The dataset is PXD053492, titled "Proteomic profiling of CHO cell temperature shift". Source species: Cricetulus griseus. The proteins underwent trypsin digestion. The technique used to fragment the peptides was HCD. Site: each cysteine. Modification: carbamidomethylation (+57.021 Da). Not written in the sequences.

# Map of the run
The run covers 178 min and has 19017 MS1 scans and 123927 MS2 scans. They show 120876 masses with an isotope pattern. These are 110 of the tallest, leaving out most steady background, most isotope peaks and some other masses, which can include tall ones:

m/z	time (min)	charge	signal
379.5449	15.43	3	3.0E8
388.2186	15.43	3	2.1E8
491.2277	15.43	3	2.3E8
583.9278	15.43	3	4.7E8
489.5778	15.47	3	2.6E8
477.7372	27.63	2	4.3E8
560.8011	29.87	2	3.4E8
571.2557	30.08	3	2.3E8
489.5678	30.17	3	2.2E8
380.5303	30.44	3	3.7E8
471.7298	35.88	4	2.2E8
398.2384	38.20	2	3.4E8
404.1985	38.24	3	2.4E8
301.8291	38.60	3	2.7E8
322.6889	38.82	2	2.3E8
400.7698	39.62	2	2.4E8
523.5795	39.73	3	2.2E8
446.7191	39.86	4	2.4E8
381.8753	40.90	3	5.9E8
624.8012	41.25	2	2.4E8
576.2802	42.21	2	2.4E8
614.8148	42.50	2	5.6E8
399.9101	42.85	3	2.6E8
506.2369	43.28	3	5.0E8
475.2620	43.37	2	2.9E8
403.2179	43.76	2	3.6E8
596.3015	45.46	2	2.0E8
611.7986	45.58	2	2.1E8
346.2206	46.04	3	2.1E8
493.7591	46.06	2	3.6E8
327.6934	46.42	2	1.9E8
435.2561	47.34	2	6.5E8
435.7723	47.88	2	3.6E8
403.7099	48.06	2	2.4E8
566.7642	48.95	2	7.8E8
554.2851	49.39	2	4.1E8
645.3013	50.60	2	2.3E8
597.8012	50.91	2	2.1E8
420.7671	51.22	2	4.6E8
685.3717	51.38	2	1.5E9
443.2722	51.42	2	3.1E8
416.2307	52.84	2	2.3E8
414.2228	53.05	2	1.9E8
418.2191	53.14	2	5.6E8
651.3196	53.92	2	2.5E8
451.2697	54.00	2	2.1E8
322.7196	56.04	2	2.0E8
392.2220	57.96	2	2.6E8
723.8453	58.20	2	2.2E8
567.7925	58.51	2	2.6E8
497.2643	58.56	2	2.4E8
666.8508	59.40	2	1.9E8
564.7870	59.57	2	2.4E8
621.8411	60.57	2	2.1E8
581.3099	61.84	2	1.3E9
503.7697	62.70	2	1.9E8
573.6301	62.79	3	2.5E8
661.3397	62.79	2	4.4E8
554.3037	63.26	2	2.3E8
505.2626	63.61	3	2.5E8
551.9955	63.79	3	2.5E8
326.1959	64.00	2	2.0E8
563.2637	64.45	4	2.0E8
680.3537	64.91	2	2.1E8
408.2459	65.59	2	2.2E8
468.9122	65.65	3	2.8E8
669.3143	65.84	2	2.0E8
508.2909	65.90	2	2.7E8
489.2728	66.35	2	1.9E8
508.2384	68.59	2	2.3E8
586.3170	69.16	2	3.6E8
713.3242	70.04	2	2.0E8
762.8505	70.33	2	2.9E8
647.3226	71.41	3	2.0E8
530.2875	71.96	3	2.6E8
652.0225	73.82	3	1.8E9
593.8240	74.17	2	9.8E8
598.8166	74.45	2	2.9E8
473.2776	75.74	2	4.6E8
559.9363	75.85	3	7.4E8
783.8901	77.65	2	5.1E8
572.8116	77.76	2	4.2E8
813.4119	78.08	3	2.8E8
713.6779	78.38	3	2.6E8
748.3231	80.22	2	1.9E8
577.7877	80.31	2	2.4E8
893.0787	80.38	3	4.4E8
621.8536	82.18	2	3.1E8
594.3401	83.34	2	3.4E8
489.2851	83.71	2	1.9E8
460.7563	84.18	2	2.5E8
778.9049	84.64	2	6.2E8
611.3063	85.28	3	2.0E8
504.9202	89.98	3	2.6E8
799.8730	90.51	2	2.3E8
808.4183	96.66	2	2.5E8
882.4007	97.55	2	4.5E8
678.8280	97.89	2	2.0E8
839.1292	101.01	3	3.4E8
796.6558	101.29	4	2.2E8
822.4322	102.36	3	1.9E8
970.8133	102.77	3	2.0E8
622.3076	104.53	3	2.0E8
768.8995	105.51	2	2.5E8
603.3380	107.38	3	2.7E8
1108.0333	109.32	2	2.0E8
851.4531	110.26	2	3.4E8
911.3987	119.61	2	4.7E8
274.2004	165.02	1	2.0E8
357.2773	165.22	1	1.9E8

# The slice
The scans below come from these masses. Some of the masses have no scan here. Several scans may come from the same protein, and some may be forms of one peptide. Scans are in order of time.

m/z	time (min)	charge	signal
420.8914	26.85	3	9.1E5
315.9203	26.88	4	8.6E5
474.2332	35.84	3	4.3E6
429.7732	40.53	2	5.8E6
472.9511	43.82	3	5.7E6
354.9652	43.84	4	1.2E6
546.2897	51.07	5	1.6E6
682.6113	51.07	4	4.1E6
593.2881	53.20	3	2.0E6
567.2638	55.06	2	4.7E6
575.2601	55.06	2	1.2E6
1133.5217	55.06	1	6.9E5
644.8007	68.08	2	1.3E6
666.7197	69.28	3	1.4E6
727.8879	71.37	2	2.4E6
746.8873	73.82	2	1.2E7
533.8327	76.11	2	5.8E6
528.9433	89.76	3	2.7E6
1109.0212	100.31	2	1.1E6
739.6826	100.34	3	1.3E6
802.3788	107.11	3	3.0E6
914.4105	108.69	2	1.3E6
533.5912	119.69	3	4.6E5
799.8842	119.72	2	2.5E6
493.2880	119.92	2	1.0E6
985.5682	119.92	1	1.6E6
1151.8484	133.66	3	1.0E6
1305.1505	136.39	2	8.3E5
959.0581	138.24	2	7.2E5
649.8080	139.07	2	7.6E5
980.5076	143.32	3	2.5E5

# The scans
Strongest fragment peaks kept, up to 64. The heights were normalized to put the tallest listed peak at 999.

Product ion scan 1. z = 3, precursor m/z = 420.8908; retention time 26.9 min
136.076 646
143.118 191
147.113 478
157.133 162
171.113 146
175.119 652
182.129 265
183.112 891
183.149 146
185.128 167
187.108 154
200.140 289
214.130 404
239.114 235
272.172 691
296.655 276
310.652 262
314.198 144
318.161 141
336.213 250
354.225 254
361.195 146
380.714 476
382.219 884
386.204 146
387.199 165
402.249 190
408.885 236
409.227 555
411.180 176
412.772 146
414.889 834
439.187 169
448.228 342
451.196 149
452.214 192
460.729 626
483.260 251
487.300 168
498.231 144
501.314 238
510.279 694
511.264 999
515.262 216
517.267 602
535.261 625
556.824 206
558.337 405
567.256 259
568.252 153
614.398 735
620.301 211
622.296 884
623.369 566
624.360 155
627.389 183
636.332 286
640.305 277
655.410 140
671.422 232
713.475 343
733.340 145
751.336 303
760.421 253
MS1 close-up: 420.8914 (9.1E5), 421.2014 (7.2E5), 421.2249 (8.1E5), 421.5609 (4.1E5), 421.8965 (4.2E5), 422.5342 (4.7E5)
Best hit: QVLCHLTHPR, probability 0.99
Protein: Tubulin tyrosine ligase-like family, member 12 (Ttll12, G3HXU0)
Peak labels: 175.119 [y1]; 200.140 [a2]; 272.172 [y2]; 310.652 [b5-H2O++]; 380.714 [y6++]; 409.227 [y3]; 411.180 [int(LCH)]; 414.889 [prec-H2O+++]; 452.214 [y7-NH3++]; 460.729 [y7++]; 510.279 [y4]; 517.267 [y8++]; 535.261 [b9-NH3++]; 620.301 [b5-H2O]; 623.369 [y5]; 760.421 [y6]
Another precursor seems to contribute: RGPAEESSSWR (3+, m/z 421.20): 214.130 [b2]; 361.195 [y2]; 382.219 [b4]; 448.228 [y3]; 511.264 [b5]; 622.296 [y5]; 640.305 [b6]; 751.336 [y6]

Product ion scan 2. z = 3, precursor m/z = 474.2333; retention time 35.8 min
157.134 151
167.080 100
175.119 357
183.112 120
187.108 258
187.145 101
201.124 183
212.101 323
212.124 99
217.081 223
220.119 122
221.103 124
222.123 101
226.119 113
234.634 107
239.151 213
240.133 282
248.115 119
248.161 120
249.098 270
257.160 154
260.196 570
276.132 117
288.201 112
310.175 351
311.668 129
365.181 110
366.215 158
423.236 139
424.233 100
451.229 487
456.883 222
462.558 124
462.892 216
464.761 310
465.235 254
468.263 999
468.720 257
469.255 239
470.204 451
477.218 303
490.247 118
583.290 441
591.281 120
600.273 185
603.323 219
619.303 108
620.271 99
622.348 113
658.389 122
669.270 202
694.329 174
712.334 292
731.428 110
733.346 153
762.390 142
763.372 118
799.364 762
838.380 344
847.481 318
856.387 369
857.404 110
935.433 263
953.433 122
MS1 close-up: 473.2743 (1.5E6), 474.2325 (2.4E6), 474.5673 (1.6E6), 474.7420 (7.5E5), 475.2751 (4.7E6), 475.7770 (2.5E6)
Best hit: KQPNPGSELCYK, probability 0.99
Protein: Tubulin tyrosine ligase-like family, member 12 (Ttll12, G3HXU0)
Peak labels: 212.101 [int(PN)]; 217.081 [int(SE)]; 226.119 [b4-NH3++]; 234.634 [b4++]; 239.151 [b2-H2O]; 240.133 [b2-NH3]; 257.160 [b2]; 310.175 [y2]; 311.668 [b6++]; 451.229 [b4-NH3]; 468.263 [b4]; 470.204 [y3]; 477.218 [y8++]; 583.290 [y4]; 694.329 [y5-H2O]; 712.334 [y5]; 799.364 [y6]; 838.380 [y7-H2O]; 856.387 [y7]; 935.433 [y8-H2O]; 953.433 [y8]

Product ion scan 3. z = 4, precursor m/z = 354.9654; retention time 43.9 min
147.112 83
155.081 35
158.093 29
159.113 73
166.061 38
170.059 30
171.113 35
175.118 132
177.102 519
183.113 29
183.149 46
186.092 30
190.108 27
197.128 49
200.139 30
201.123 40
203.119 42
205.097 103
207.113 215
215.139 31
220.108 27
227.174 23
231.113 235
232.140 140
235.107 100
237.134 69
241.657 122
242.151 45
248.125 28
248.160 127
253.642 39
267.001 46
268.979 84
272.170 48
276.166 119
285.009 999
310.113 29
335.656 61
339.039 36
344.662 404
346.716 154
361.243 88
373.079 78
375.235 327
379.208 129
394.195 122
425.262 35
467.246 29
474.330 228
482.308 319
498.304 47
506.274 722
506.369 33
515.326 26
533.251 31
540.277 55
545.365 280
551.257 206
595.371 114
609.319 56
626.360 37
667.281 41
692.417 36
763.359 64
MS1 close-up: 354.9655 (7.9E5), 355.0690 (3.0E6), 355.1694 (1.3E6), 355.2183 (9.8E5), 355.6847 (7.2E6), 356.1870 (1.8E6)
Best hit: KQLQQVPGLLHR, probability 0.90
Protein: Tubulin tyrosine ligase-like family, member 12 (Ttll12, G3HXU0)
Peak labels: 158.093 [y1-NH3]; 175.118 [y1]; 346.716 [y6++]; 425.262 [y3]; 498.304 [b4]; 595.371 [y5]; 626.360 [b5]; 692.417 [y6]

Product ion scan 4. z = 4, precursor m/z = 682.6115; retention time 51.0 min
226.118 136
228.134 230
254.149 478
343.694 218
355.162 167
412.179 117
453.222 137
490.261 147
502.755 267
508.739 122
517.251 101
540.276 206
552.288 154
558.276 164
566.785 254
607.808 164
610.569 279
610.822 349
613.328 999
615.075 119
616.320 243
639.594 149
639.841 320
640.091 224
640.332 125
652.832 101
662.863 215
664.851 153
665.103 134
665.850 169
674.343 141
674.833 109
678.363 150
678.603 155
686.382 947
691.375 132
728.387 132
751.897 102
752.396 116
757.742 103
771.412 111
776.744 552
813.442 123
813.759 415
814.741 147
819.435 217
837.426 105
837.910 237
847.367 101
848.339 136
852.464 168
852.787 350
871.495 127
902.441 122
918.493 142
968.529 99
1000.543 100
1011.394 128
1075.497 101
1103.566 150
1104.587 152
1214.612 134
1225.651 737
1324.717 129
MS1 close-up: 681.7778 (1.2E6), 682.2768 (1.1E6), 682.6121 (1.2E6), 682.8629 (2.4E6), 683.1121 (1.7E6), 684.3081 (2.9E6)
Best hit: ATVQGAQHVFQHVVPQEGKPVTNQK, probability 0.99
Protein: Bleomycin hydrolase (A0A8C2LWQ4)
Peak labels: 226.118 [int(PQ)]; 228.134 [int(VQ)]; 254.149 [b3-H2O]; 343.694 [y6++]; 355.162 [int(PQE)]; 412.179 [int(PQEG)]; 490.261 [y4]; 540.276 [int(PQEGK)]; 613.328 [y11++]; 639.594 [y23++++]; 639.841 [y23++++ iso1]; 640.091 [y23++++ iso2]; 652.832 [b12++]; 662.863 [y12++]; 664.851 [y24++++]; 665.103 [y24++++ iso1]; 678.363 [prec-NH3++++]; 686.382 [y6]; 691.375 [y18+++]; 751.897 [b14++]; 752.396 [b14++ iso1]; 757.742 [y20+++]; 776.744 [y21+++]; 819.435 [y22+++]; 852.464 [y23+++]; 871.495 [y8]; 918.493 [y16++]; 1000.543 [y9]; 1225.651 [y11]; 1324.717 [y12]

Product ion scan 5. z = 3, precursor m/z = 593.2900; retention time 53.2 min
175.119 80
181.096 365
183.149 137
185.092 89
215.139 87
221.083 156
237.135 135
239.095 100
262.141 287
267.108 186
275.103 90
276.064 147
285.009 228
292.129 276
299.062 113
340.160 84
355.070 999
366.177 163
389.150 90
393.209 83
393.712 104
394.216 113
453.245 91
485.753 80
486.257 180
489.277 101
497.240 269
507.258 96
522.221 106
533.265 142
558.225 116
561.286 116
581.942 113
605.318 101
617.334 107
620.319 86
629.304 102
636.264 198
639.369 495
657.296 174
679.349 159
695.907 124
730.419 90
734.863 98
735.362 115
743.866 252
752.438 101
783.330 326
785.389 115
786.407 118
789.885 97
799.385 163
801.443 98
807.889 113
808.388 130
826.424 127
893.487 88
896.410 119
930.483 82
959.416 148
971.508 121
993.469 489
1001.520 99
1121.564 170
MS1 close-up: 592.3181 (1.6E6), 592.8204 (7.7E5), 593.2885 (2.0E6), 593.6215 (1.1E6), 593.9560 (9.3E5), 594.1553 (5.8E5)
Best hit: YQEHVKPLFNMEDK, probability 0.99
Protein: Bleomycin hydrolase (A0A8C2LWQ4)
Peak labels: 262.141 [y2]; 275.103 [b2-NH3]; 292.129 [b2]; 366.177 [int(EHV)]; 497.240 [y8++]; 522.221 [y4]; 558.225 [b4]; 561.286 [y9++]; 620.319 [b10-NH3++]; 629.304 [a5]; 636.264 [y5]; 657.296 [b5]; 679.349 [y11++]; 734.863 [y12-H2O++]; 735.362 [y12-NH3++]; 743.866 [y12++]; 783.330 [y6]; 785.389 [b6]; 799.385 [y13-NH3++]; 807.889 [y13++]; 808.388 [y13++ iso1]; 896.410 [y7]; 993.469 [y8]; 1121.564 [y9]

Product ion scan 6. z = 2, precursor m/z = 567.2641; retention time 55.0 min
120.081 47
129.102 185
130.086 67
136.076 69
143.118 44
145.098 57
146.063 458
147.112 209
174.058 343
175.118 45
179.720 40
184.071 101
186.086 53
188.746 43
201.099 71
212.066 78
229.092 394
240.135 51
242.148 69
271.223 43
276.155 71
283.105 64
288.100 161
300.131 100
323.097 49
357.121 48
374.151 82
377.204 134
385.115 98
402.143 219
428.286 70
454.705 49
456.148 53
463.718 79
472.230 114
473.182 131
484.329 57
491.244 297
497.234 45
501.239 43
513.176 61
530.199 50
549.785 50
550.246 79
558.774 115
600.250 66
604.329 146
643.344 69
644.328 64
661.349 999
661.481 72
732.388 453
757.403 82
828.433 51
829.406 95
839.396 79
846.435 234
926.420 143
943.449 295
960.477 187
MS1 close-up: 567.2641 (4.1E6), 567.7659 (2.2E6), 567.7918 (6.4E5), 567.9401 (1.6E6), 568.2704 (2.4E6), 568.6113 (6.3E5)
Best hit: [Acetyl]-MNNAGLNTEK, probability 0.99
Protein: Bleomycin hydrolase (A0A8C2LWQ4)
Peak labels: 129.102 [y1-H2O]; 130.086 [y1-NH3]; 146.063 [a1]; 147.112 [y1]; 174.058 [b1]; 186.086 [int(NA)]; 201.099 [int(NN-CO)]; 229.092 [int(NN)]; 242.148 [int(AGL)]; 276.155 [y2]; 288.100 [b2]; 300.131 [int(NNA)]; 374.151 [a3]; 377.204 [y3]; 385.115 [b3-NH3]; 402.143 [b3]; 456.148 [b4-NH3]; 472.230 [y9-NH3++]; 473.182 [b4]; 491.244 [y4]; 513.176 [b5-NH3]; 530.199 [b5]; 604.329 [y5]; 643.344 [y6-H2O]; 644.328 [y6-NH3]; 661.349 [y6]; 732.388 [y7]; 829.406 [y8-NH3]; 846.435 [y8]; 943.449 [y9-NH3]; 960.477 [y9]

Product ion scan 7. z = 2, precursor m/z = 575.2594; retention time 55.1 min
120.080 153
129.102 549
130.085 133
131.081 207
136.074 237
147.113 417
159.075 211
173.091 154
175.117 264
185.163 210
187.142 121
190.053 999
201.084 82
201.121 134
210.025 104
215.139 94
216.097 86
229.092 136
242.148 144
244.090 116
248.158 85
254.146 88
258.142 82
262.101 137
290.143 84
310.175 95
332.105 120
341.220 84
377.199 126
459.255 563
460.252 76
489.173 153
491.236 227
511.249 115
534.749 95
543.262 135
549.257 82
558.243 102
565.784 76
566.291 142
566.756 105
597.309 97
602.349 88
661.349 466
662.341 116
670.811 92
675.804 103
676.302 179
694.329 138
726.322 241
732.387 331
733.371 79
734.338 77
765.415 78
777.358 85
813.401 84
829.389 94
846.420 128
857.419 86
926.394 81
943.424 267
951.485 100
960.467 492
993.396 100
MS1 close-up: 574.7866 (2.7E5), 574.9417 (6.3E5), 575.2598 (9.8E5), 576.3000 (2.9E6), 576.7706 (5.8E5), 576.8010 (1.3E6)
Relative to scan 6, this peptide measures about 15.99 Da heavier. Recurring here: that scan's y1, y3, y6, y7, y8 and y9. Shifted by that mass: scan 6's b1 to 190.053, b4 to 489.173.
Best hit: [Acetyl]-M[Oxidation]NNAGLNTEK, probability 0.99
Protein: Bleomycin hydrolase (A0A8C2LWQ4)
Peak labels: 129.102 [y1-H2O]; 130.085 [y1-NH3]; 147.113 [y1]; 190.053 [b1]; 242.148 [int(AGL)]; 258.142 [y2-H2O]; 377.199 [y3]; 489.173 [b4]; 543.262 [prec-CH4SO++]; 566.756 [prec-NH3++]; 661.349 [y6]; 732.387 [y7]; 829.389 [y8-NH3]; 846.420 [y8]; 960.467 [y9]

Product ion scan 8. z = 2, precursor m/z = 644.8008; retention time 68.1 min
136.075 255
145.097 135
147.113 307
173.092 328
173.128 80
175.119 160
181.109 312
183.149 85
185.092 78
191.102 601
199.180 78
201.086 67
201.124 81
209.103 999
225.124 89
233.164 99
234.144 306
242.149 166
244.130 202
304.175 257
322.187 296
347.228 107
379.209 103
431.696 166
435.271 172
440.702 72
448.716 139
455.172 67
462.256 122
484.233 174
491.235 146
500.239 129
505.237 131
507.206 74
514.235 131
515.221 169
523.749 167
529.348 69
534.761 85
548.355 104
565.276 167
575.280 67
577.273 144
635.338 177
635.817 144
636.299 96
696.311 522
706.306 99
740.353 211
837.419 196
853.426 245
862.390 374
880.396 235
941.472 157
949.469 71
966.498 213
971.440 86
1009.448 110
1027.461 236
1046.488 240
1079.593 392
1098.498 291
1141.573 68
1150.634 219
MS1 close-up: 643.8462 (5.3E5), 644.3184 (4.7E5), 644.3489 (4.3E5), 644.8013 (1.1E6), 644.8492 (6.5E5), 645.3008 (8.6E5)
Best hit: IQHADMPSFATA, probability 0.99
Protein: Tubulin tyrosine ligase-like family, member 12 (Ttll12, G3HXU0)
Peak labels: 173.092 [y2-H2O]; 191.102 [y2]; 225.124 [b2-NH3]; 242.149 [b2]; 244.130 [y3-H2O]; 379.209 [b3]; 431.696 [b8-H2O++]; 440.702 [b8++]; 455.172 [int(HADM)]; 514.235 [b9++]; 515.221 [y10-H2O++]; 565.276 [b5]; 575.280 [y6-H2O]; 696.311 [b6]; 862.390 [b8-H2O]; 880.396 [b8]; 1009.448 [b9-H2O]; 1027.461 [b9]; 1098.498 [b10]

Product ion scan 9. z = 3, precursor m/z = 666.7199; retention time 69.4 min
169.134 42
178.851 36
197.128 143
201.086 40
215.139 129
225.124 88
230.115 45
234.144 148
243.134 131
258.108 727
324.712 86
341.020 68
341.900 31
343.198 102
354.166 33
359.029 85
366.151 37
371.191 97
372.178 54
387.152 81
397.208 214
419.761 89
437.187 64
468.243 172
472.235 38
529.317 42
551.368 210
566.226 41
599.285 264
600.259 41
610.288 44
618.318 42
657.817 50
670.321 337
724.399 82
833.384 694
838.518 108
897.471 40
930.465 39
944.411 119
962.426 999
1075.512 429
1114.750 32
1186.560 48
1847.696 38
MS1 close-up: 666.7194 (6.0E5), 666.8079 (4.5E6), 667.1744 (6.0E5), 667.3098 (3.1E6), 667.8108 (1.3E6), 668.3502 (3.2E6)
Best hit: RAPLLPPVGDGSPVLPEKR, probability 0.60
Protein: ADP-ribosylation factor-like protein 6-interacting protein 6 isoform X3 (Arl6ip6, A0A9J7JKV4), if the peptide is right
Peak labels: 324.712 [b6++]; 419.761 [y7++]; 529.317 [y4]; 551.368 [b5]; 724.399 [y14++]; 838.518 [y7]
Another precursor seems to contribute: GAEIEYAMAYSK (2+, m/z 666.81): 234.144 [y2]; 258.108 [b3]; 371.191 [b4]; 397.208 [y3]; 468.243 [y4]; 599.285 [y5]; 670.321 [y6]; 833.384 [y7]; 962.426 [y8]; 1075.512 [y9]

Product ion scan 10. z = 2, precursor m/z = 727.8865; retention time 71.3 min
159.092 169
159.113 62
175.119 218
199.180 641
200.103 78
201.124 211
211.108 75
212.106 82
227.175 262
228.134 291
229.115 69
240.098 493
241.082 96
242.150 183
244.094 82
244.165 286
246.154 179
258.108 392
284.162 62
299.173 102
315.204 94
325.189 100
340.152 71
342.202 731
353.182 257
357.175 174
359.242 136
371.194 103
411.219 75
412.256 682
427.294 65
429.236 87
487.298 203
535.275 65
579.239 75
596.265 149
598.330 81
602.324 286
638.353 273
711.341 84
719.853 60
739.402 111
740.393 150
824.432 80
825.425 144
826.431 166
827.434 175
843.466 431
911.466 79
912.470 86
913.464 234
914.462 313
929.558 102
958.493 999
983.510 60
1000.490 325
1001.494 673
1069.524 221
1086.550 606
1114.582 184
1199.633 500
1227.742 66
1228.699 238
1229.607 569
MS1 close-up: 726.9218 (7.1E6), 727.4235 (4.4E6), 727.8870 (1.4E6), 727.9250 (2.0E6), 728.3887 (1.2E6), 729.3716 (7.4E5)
Best hit: LLDLSSSTPEPPAK, probability 0.99
Protein: Tubulin tyrosine ligase-like family, member 12 (Ttll12, G3HXU0)
Peak labels: 199.180 [a2]; 201.124 [y2-NH3]; 227.175 [b2]; 315.204 [y3]; 342.202 [b3]; 412.256 [y4]; 429.236 [int(LDLS)]; 638.353 [y6]; 739.402 [y7]; 826.431 [y8]; 827.434 [y8 iso1]; 913.464 [y9]; 1000.490 [y10]

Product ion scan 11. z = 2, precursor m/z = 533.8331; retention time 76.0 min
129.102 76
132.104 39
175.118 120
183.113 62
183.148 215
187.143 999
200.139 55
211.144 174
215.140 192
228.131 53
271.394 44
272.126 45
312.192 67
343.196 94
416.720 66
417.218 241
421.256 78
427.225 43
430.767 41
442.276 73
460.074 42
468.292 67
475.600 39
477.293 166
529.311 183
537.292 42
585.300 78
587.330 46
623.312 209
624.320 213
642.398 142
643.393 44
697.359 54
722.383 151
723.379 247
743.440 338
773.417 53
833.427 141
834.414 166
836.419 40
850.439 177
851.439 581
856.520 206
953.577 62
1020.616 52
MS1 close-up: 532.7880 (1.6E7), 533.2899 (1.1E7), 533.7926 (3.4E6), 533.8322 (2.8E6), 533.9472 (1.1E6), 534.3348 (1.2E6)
Best hit: LPLTISPVAR, probability 0.99
Protein: Tubulin tyrosine ligase-like family, member 12 (Ttll12, G3HXU0)
Peak labels: 175.118 [y1]; 183.148 [a2]; 211.144 [b2]; 312.192 [int(PLT)]; 442.276 [y4]; 468.292 [y9-H2O++]; 477.293 [y9++]; 529.311 [y5]; 642.398 [y6]; 743.440 [y7]; 856.520 [y8]; 953.577 [y9]

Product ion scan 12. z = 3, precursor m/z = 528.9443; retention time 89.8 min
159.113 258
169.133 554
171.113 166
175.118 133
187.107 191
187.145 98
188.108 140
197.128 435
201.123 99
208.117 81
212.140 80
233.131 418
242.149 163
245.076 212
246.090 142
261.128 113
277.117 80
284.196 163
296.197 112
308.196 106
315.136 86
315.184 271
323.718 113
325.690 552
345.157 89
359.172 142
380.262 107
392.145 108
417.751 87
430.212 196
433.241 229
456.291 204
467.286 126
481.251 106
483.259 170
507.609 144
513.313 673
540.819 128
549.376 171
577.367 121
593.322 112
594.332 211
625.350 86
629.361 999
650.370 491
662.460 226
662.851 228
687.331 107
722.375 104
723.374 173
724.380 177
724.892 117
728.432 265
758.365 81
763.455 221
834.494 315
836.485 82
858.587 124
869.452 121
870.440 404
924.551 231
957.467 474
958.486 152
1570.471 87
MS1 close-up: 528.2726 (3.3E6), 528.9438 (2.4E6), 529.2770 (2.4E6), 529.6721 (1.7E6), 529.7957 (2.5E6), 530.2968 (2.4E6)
Best hit: M[Oxidation]LDEFVALHGPALR, probability 0.99
Protein: Tubulin tyrosine ligase-like family, member 12 (Ttll12, G3HXU0)
Peak labels: 175.118 [y1]; 197.128 [b2-CH4SO]; 233.131 [a2]; 261.128 [b2]; 284.196 [int(VAL)]; 325.690 [y6++]; 392.145 [int(DEF)]; 417.751 [y8++]; 456.291 [y4]; 467.286 [y9++]; 507.609 [prec-CH4SO+++]; 513.313 [y5]; 540.819 [y10++]; 650.370 [y6]; 662.851 [y12++]; 687.331 [b6-CH4SO]; 763.455 [y7]; 834.494 [y8]

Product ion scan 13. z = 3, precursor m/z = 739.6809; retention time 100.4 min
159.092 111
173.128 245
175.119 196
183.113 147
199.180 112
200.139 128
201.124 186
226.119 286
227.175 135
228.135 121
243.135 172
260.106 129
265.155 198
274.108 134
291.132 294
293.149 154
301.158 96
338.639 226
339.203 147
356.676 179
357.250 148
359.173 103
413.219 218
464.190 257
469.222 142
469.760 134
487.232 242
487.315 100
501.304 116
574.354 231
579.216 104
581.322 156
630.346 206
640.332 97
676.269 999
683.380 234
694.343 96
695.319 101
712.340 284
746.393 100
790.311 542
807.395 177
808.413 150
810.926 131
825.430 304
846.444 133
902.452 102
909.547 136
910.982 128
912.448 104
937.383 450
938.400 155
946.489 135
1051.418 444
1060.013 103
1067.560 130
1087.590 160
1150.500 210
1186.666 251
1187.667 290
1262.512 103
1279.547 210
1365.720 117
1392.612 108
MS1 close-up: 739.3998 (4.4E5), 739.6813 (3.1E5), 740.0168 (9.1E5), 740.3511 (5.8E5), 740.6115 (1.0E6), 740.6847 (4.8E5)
Best hit: QVMQPQILEVNFNPDCER, probability 0.99
Protein: Tubulin tyrosine ligase-like family, member 12 (Ttll12, G3HXU0)
Peak labels: 175.119 [y1]; 199.180 [int(IL-CO)]; 200.139 [a2]; 226.119 [int(QP)]; 227.175 [int(IL)]; 228.135 [b2]; 243.135 [int(LE)]; 260.106 [int(MQ)]; 338.639 [y5++]; 339.203 [int(PQI)]; 359.173 [b3]; 464.190 [y3]; 469.222 [b4-H2O]; 487.232 [b4]; 579.216 [y4]; 676.269 [y5]; 694.343 [b6-H2O]; 695.319 [b6-NH3]; 712.340 [b6]; 790.311 [y6]; 808.413 [b7-NH3]; 825.430 [b7]; 937.383 [y7]; 1051.418 [y8]; 1067.560 [b9]; 1150.500 [y9]; 1262.512 [y10-NH3]; 1279.547 [y10]; 1392.612 [y11]

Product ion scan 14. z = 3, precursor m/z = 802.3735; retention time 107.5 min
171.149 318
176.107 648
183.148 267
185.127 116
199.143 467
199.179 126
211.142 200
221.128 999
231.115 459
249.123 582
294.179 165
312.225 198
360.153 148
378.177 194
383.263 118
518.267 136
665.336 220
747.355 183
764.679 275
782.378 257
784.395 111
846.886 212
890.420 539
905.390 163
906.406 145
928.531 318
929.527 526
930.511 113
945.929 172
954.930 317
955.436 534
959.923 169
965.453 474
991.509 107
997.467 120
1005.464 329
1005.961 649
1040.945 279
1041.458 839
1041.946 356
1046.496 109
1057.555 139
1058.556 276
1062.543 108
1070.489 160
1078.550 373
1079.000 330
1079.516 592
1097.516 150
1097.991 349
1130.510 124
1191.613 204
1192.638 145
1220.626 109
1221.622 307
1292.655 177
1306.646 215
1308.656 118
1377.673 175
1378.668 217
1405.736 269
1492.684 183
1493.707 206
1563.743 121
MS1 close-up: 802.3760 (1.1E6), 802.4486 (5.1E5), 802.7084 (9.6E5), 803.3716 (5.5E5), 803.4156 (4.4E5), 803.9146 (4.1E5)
Best hit: FTFTESEADADILYHFSHFK, probability 0.99
Protein: Tubulin tyrosine ligase-like family, member 12 (Ttll12, G3HXU0)
Peak labels: 221.128 [a2]; 231.115 [b2-H2O]; 249.123 [b2]; 294.179 [y2]; 378.177 [b3-H2O]; 518.267 [y4]; 665.336 [y5]; 782.378 [y13++]; 784.395 [y6-H2O]; 846.886 [y14++]; 890.420 [y15++]; 945.929 [y16-H2O++]; 954.930 [y16++]; 955.436 [y16++ iso1]; 965.453 [y7]; 1005.464 [y17++]; 1005.961 [y17++ iso1]; 1070.489 [y18-NH3++]; 1078.550 [y8]; 1079.000 [y18++]; 1191.613 [y9]; 1306.646 [y10]; 1377.673 [y11]; 1378.668 [y11 iso1]; 1492.684 [y12]; 1563.743 [y13]

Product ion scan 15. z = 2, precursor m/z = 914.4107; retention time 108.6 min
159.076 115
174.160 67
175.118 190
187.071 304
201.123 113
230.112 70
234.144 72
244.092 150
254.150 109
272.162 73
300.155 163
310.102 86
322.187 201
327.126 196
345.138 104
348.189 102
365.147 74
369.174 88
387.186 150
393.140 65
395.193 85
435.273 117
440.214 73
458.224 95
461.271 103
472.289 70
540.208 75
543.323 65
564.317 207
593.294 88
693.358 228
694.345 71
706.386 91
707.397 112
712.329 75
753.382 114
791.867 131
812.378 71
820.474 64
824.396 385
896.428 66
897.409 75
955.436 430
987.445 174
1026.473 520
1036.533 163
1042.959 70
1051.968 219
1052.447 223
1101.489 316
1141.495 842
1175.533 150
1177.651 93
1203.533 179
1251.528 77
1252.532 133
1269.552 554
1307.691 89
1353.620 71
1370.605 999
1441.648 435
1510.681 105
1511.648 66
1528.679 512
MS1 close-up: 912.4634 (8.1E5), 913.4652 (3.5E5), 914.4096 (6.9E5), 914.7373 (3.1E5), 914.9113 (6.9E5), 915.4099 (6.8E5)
Best hit: GEISATQDAMMEEIFR, probability 0.99
Protein: Bleomycin hydrolase (A0A8C2LWQ4)
Peak labels: 159.076 [a2]; 175.118 [y1]; 187.071 [b2]; 201.123 [int(IS)]; 230.112 [int(TQ)]; 244.092 [int(QD)]; 272.162 [a3]; 300.155 [b3]; 322.187 [y2]; 345.138 [int(TQD)]; 369.174 [b4-H2O]; 387.186 [b4]; 435.273 [y3]; 440.214 [b5-H2O]; 458.224 [b5]; 564.317 [y4]; 693.358 [y5]; 712.329 [y12-H2O++]; 812.378 [y14-H2O++]; 824.396 [y6]; 955.436 [y7]; 1026.473 [y8]; 1141.495 [y9]; 1252.532 [y10-NH3]; 1269.552 [y10]; 1370.605 [y11]; 1441.648 [y12]; 1510.681 [y13-H2O]; 1511.648 [y13-NH3]; 1528.679 [y13]

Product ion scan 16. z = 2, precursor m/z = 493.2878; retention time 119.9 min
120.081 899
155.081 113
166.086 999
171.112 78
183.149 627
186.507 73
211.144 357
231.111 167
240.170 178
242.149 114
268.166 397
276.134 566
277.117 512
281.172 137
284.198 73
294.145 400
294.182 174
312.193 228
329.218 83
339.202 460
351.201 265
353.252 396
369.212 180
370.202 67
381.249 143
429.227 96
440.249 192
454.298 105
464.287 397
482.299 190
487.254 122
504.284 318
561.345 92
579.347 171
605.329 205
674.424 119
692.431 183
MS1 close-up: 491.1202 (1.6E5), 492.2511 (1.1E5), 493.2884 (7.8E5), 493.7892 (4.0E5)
Best hit: IGPITPLQF, probability 0.99
Protein: Bleomycin hydrolase (A0A8C2LWQ4)
Peak labels: 120.081 [imm(F)]; 155.081 [int(GP)]; 166.086 [y1]; 171.112 [b2]; 183.149 [int(PI-CO)]; 211.144 [int(PI)]; 240.170 [a3]; 242.149 [int(LQ)]; 268.166 [b3]; 276.134 [y2-H2O]; 277.117 [y2-NH3]; 294.145 [y2]; 294.182 [int(PIT-H2O)]; 312.193 [int(PIT)]; 339.202 [int(PLQ)]; 353.252 [a4]; 369.212 [int(GPIT)]; 381.249 [b4]; 440.249 [int(TPLQ)]; 454.298 [a5]; 464.287 [b5-H2O]; 482.299 [b5]; 487.254 [y4-NH3]; 504.284 [y4]; 561.345 [b6-H2O]; 579.347 [b6]; 605.329 [y5]; 674.424 [b7-H2O]; 692.431 [b7]

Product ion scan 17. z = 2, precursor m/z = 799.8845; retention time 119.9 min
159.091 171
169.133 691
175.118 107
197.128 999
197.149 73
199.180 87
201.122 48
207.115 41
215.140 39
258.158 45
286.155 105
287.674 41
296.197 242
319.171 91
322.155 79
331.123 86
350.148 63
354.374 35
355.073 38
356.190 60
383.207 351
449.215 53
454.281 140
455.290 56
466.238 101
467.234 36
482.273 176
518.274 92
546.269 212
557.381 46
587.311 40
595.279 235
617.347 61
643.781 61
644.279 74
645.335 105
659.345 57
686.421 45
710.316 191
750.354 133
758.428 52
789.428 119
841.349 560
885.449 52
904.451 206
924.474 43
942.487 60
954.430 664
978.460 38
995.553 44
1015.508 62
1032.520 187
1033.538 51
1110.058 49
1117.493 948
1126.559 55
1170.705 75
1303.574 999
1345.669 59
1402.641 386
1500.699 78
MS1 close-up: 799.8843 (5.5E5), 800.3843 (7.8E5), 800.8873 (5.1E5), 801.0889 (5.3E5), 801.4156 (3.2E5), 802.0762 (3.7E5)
Best hit: VPVWYIMDEFGSR, probability 0.99
Protein: Tubulin tyrosine ligase-like family, member 12 (Ttll12, G3HXU0)
Peak labels: 159.091 [imm(W)]; 169.133 [a2]; 175.118 [y1]; 197.128 [b2]; 258.158 [int(VW-CO)]; 286.155 [int(VW)]; 296.197 [b3]; 319.171 [y3]; 322.155 [int(WY-CO)]; 350.148 [int(WY)]; 383.207 [int(PVW)]; 449.215 [y4-NH3]; 454.281 [a4]; 466.238 [y4]; 482.273 [b4]; 546.269 [int(PVWY)]; 595.279 [y5]; 617.347 [a5]; 643.781 [y10-NH3++]; 644.279 [y10-NH3++ iso1]; 645.335 [b5]; 710.316 [y6]; 750.354 [y12++]; 758.428 [b6]; 841.349 [y7]; 954.430 [y8]; 1117.493 [y9]; 1303.574 [y10]; 1402.641 [y11]

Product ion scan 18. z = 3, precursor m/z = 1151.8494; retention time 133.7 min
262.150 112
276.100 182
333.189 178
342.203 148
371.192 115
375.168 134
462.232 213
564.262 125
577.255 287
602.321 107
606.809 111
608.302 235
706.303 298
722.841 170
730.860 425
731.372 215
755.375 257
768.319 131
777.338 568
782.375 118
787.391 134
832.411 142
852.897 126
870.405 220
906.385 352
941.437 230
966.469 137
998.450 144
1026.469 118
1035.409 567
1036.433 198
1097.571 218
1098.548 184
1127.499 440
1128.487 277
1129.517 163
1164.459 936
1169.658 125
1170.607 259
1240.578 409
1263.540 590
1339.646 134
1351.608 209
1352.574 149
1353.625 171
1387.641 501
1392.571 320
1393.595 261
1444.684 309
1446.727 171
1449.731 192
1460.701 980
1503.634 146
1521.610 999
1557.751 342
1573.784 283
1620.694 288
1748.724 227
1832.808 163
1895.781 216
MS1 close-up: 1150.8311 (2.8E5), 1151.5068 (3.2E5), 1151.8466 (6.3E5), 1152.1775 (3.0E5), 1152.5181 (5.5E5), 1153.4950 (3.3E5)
Best hit: LEHEVFDAGELFGIM[Oxidation]QVEEVEEEAEDEASR selected as M+1, probability 0.99
Protein: Tubulin tyrosine ligase-like family, member 12 (Ttll12, G3HXU0)
Peak labels: 262.150 [y2]; 276.100 [int(M[Oxidation]Q)]; 333.189 [y3]; 371.192 [int(AGEL)]; 375.168 [int(M[Oxidation]QV)]; 462.232 [y4]; 564.262 [b10++]; 577.255 [y5]; 608.302 [b5]; 706.303 [y6]; 722.841 [b13++]; 755.375 [b6]; 777.338 [y7]; 852.897 [b15++]; 870.405 [b7]; 906.385 [y8]; 941.437 [b8]; 966.469 [b17++]; 998.450 [b9]; 1035.409 [y9]; 1127.499 [b10]; 1164.459 [y10]; 1240.578 [b11]; 1263.540 [y11]; 1387.641 [b12]; 1392.571 [y12]; 1444.684 [b13]; 1503.634 [y13-H2O]; 1521.610 [y13]; 1557.751 [b14]; 1620.694 [y14]; 1748.724 [y15]; 1895.781 [y16]

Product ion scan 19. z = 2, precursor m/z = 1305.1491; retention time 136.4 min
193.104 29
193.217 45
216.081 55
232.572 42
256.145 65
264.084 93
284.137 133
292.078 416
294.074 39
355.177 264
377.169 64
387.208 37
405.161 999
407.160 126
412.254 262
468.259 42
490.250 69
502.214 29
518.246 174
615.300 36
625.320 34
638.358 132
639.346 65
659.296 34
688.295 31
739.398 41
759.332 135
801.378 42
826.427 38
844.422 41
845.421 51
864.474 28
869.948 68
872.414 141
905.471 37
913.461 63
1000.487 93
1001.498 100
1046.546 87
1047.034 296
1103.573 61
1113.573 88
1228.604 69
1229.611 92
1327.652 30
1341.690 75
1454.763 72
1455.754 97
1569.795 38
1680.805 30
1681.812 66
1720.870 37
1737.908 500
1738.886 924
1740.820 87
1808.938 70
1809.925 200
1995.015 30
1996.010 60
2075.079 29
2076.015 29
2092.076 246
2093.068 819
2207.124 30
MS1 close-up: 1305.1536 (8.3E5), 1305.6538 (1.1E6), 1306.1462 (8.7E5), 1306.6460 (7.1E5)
Compared with scan 10, this peptide measures about 1154.53 Da heavier. Shared peaks include that scan's y4, y6, y7, y8, y9 and y10.
Best hit: CMLLPWAPADLLDLSSSTPEPPAK, probability 0.99
Protein: Tubulin tyrosine ligase-like family, member 12 (Ttll12, G3HXU0)
Peak labels: 256.145 [int(PW-CO)]; 264.084 [a2]; 284.137 [int(PW)]; 292.078 [b2]; 355.177 [int(PWA)]; 377.169 [a3]; 405.161 [b3]; 412.254 [y4]; 468.259 [int(LPWA)]; 490.250 [a4]; 518.246 [b4]; 615.300 [b5]; 625.320 [int(PADLLD)]; 638.358 [y6]; 739.398 [y7]; 801.378 [b6]; 826.427 [y8]; 844.422 [a7]; 872.414 [b7]; 913.461 [y9]; 1000.487 [y10]; 1001.498 [y10 iso1]; 1046.546 [y20++]; 1113.573 [y11]; 1228.604 [y12]; 1229.611 [y12 iso1]; 1341.690 [y13]; 1454.763 [y14]; 1455.754 [y14 iso1]; 1569.795 [y15]; 1720.870 [y17-NH3]; 1737.908 [y17]; 1808.938 [y18]; 1995.015 [y19]; 1996.010 [y19 iso1]; 2092.076 [y20]

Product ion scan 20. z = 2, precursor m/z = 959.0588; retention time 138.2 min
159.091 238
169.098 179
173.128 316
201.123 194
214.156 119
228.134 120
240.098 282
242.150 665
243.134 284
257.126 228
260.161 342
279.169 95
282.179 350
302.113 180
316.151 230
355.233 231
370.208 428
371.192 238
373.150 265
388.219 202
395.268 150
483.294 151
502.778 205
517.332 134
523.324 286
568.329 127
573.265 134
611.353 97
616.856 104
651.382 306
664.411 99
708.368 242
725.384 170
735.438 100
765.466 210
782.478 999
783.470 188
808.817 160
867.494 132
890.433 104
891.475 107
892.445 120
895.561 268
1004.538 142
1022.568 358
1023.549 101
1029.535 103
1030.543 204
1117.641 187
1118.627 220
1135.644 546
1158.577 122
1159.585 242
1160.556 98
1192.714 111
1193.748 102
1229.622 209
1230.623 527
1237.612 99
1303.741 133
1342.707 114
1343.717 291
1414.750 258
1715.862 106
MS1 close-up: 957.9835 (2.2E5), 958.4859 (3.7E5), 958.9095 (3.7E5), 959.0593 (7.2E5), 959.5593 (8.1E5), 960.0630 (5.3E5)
Best hit: QIIQQNPSLLPALLQQI, probability 0.99
Protein: UV excision repair protein RAD23 (Rad23b, A0A8C2LWD6)
Peak labels: 169.098 [int(PA)]; 173.128 [int(SL-CO)]; 201.123 [int(SL)]; 214.156 [a2]; 242.150 [b2]; 243.134 [y2-NH3]; 257.126 [int(QQ)]; 260.161 [y2]; 282.179 [int(LPA)]; 355.233 [b3]; 370.208 [y3-H2O]; 371.192 [y3-NH3]; 388.219 [y3]; 395.268 [int(LLPA)]; 483.294 [b4]; 523.324 [int(PALLQ)]; 611.353 [b5]; 651.382 [int(PALLQQ)]; 708.368 [b6-NH3]; 725.384 [b6]; 782.478 [y7]; 891.475 [b8-H2O]; 892.445 [b8-NH3]; 895.561 [y8]; 1004.538 [b9-H2O]; 1022.568 [b9]; 1117.641 [b10-H2O]; 1118.627 [b10-NH3]; 1135.644 [b10]; 1192.714 [y11]; 1303.741 [b12]

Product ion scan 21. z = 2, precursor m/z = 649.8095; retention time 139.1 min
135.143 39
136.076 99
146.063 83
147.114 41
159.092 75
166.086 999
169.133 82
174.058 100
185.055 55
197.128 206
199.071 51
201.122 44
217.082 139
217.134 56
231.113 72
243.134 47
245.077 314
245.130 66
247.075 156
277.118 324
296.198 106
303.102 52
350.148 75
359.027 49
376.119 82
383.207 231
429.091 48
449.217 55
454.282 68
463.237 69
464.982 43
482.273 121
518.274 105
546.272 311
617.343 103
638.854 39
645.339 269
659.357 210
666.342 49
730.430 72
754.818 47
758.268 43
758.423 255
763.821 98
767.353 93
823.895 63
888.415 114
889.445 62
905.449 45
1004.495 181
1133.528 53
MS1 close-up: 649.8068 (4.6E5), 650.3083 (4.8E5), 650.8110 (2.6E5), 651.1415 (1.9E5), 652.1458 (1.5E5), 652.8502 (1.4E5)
Relative to scan 17, the neutral mass is about 300.15 Da lighter. Recurring here: that scan's b2, b3, b4, b5 and b6. Shifted by that mass: scan 17's y4 to 166.086 (y1 here).
Best hit: VPVWYIMDEF, probability 0.99
Protein: Tubulin tyrosine ligase-like family, member 12 (Ttll12, G3HXU0)
Peak labels: 136.076 [imm(Y)]; 159.092 [imm(W)]; 166.086 [y1]; 169.133 [a2]; 197.128 [b2]; 217.082 [int(DE-CO)]; 245.077 [int(DE)]; 245.130 [int(IM)]; 247.075 [int(MD)]; 277.118 [y2-H2O]; 296.198 [b3]; 350.148 [int(WY)]; 376.119 [int(MDE)]; 383.207 [int(PVW)]; 449.217 [int(VWY)]; 454.282 [a4]; 463.237 [int(WYI)]; 482.273 [b4]; 546.272 [int(PVWY)]; 617.343 [a5]; 645.339 [b5]; 659.357 [int(PVWYI)]; 730.430 [a6]; 758.423 [b6]; 1004.495 [b8]; 1133.528 [b9]

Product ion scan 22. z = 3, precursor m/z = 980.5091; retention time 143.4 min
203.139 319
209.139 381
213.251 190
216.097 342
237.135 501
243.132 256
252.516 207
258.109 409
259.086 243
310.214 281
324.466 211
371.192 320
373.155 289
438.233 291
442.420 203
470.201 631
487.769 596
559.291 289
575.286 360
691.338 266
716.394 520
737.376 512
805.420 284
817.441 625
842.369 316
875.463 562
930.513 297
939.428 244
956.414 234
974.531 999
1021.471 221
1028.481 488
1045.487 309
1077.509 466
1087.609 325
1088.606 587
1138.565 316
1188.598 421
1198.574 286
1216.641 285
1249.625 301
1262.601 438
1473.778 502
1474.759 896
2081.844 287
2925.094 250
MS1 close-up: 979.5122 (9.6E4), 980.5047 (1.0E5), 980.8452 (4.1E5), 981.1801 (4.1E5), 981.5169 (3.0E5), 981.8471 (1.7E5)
Best hit: HVPEEVLAVLEQEPIVLPAWDPM[Oxidation]GALA, probability 0.45 / HVPEEVLAVLEQEP[Oxidation]IVLPAWDPMGALA, probability 0.40
Same sequence; the site is what is uncertain.
Protein: Bleomycin hydrolase (A0A8C2LWQ4)
Peak labels, taking the likeliest candidate: 203.139 [y2]; 209.139 [a2]; 237.135 [b2]; 310.214 [int(PIV)]; 371.192 [int(LEQ)]; 373.155 [int(PM[Oxidation]GA)]; 438.233 [b8++]; 470.201 [int(PAWD)]; 487.769 [b9++]; 575.286 [y6]; 691.338 [b6]; 737.376 [b13++]; 875.463 [b8]; 974.531 [b9]; 1087.609 [b10]; 1216.641 [b11]; 1473.778 [b13]

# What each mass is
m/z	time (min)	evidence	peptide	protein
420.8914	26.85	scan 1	QVLCHLTHPR	Ttll12
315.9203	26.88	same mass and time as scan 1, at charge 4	QVLCHLTHPR	Ttll12
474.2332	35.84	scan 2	KQPNPGSELCYK	Ttll12
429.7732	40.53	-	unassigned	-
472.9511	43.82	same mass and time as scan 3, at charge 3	KQLQQVPGLLHR	Ttll12
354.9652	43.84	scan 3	KQLQQVPGLLHR	Ttll12
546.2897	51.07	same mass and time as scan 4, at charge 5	ATVQGAQHVFQHVVPQEGKPVTNQK	Bleomycin hydrolase (A0A8C2LWQ4)
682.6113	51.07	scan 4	ATVQGAQHVFQHVVPQEGKPVTNQK	Bleomycin hydrolase (A0A8C2LWQ4)
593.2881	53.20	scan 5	YQEHVKPLFNMEDK	Bleomycin hydrolase (A0A8C2LWQ4)
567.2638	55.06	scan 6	[Acetyl]-MNNAGLNTEK	Bleomycin hydrolase (A0A8C2LWQ4)
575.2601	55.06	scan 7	[Acetyl]-M[Oxidation]NNAGLNTEK	Bleomycin hydrolase (A0A8C2LWQ4)
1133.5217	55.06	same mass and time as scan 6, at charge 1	[Acetyl]-MNNAGLNTEK	Bleomycin hydrolase (A0A8C2LWQ4)
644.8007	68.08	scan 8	IQHADMPSFATA	Ttll12
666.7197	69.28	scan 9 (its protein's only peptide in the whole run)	RAPLLPPVGDGSPVLPEKR (uncertain)	Arl6ip6, if the peptide is right (rests on one peptide)
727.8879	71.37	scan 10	LLDLSSSTPEPPAK	Ttll12
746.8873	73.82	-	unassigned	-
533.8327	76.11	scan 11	LPLTISPVAR	Ttll12
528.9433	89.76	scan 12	M[Oxidation]LDEFVALHGPALR	Ttll12
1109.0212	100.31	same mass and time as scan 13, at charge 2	QVMQPQILEVNFNPDCER	Ttll12
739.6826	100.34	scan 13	QVMQPQILEVNFNPDCER	Ttll12
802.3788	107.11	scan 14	FTFTESEADADILYHFSHFK	Ttll12
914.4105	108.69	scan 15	GEISATQDAMMEEIFR	Bleomycin hydrolase (A0A8C2LWQ4)
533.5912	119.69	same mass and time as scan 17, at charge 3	VPVWYIMDEFGSR	Ttll12
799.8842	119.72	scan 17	VPVWYIMDEFGSR	Ttll12
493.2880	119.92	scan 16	IGPITPLQF	Bleomycin hydrolase (A0A8C2LWQ4)
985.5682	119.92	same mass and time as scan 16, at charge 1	IGPITPLQF	Bleomycin hydrolase (A0A8C2LWQ4)
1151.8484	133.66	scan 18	LEHEVFDAGELFGIM[Oxidation]QVEEVEEEAEDEASR selected as M+1	Ttll12
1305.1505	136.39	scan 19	CMLLPWAPADLLDLSSSTPEPPAK	Ttll12
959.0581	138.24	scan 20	QIIQQNPSLLPALLQQI	Rad23b
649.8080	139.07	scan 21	VPVWYIMDEF	Ttll12
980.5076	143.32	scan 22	HVPEEVLAVLEQEPIVLPAWDPM[Oxidation]GALA (site uncertain)	Bleomycin hydrolase (A0A8C2LWQ4)

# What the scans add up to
- Scans 1, 2, 3, 8, 10, 11, 12, 13, 14, 17, 18, 19 and 21: 13 peptides of Tubulin tyrosine ligase-like family, member 12 (Ttll12, G3HXU0). These scans cover residues 37-50, 66-95, 100-111, 144-155, 199-223, 265-288, 301-310, 324-353 and 608-625 of its 655 residues.
- Scans 4, 5, 6, 7, 15, 16 and 22: 6 peptides of Bleomycin hydrolase (A0A8C2LWQ4). These scans cover residues 1-10, 44-68, 203-218, 245-267 and 428-454 of its 458 residues.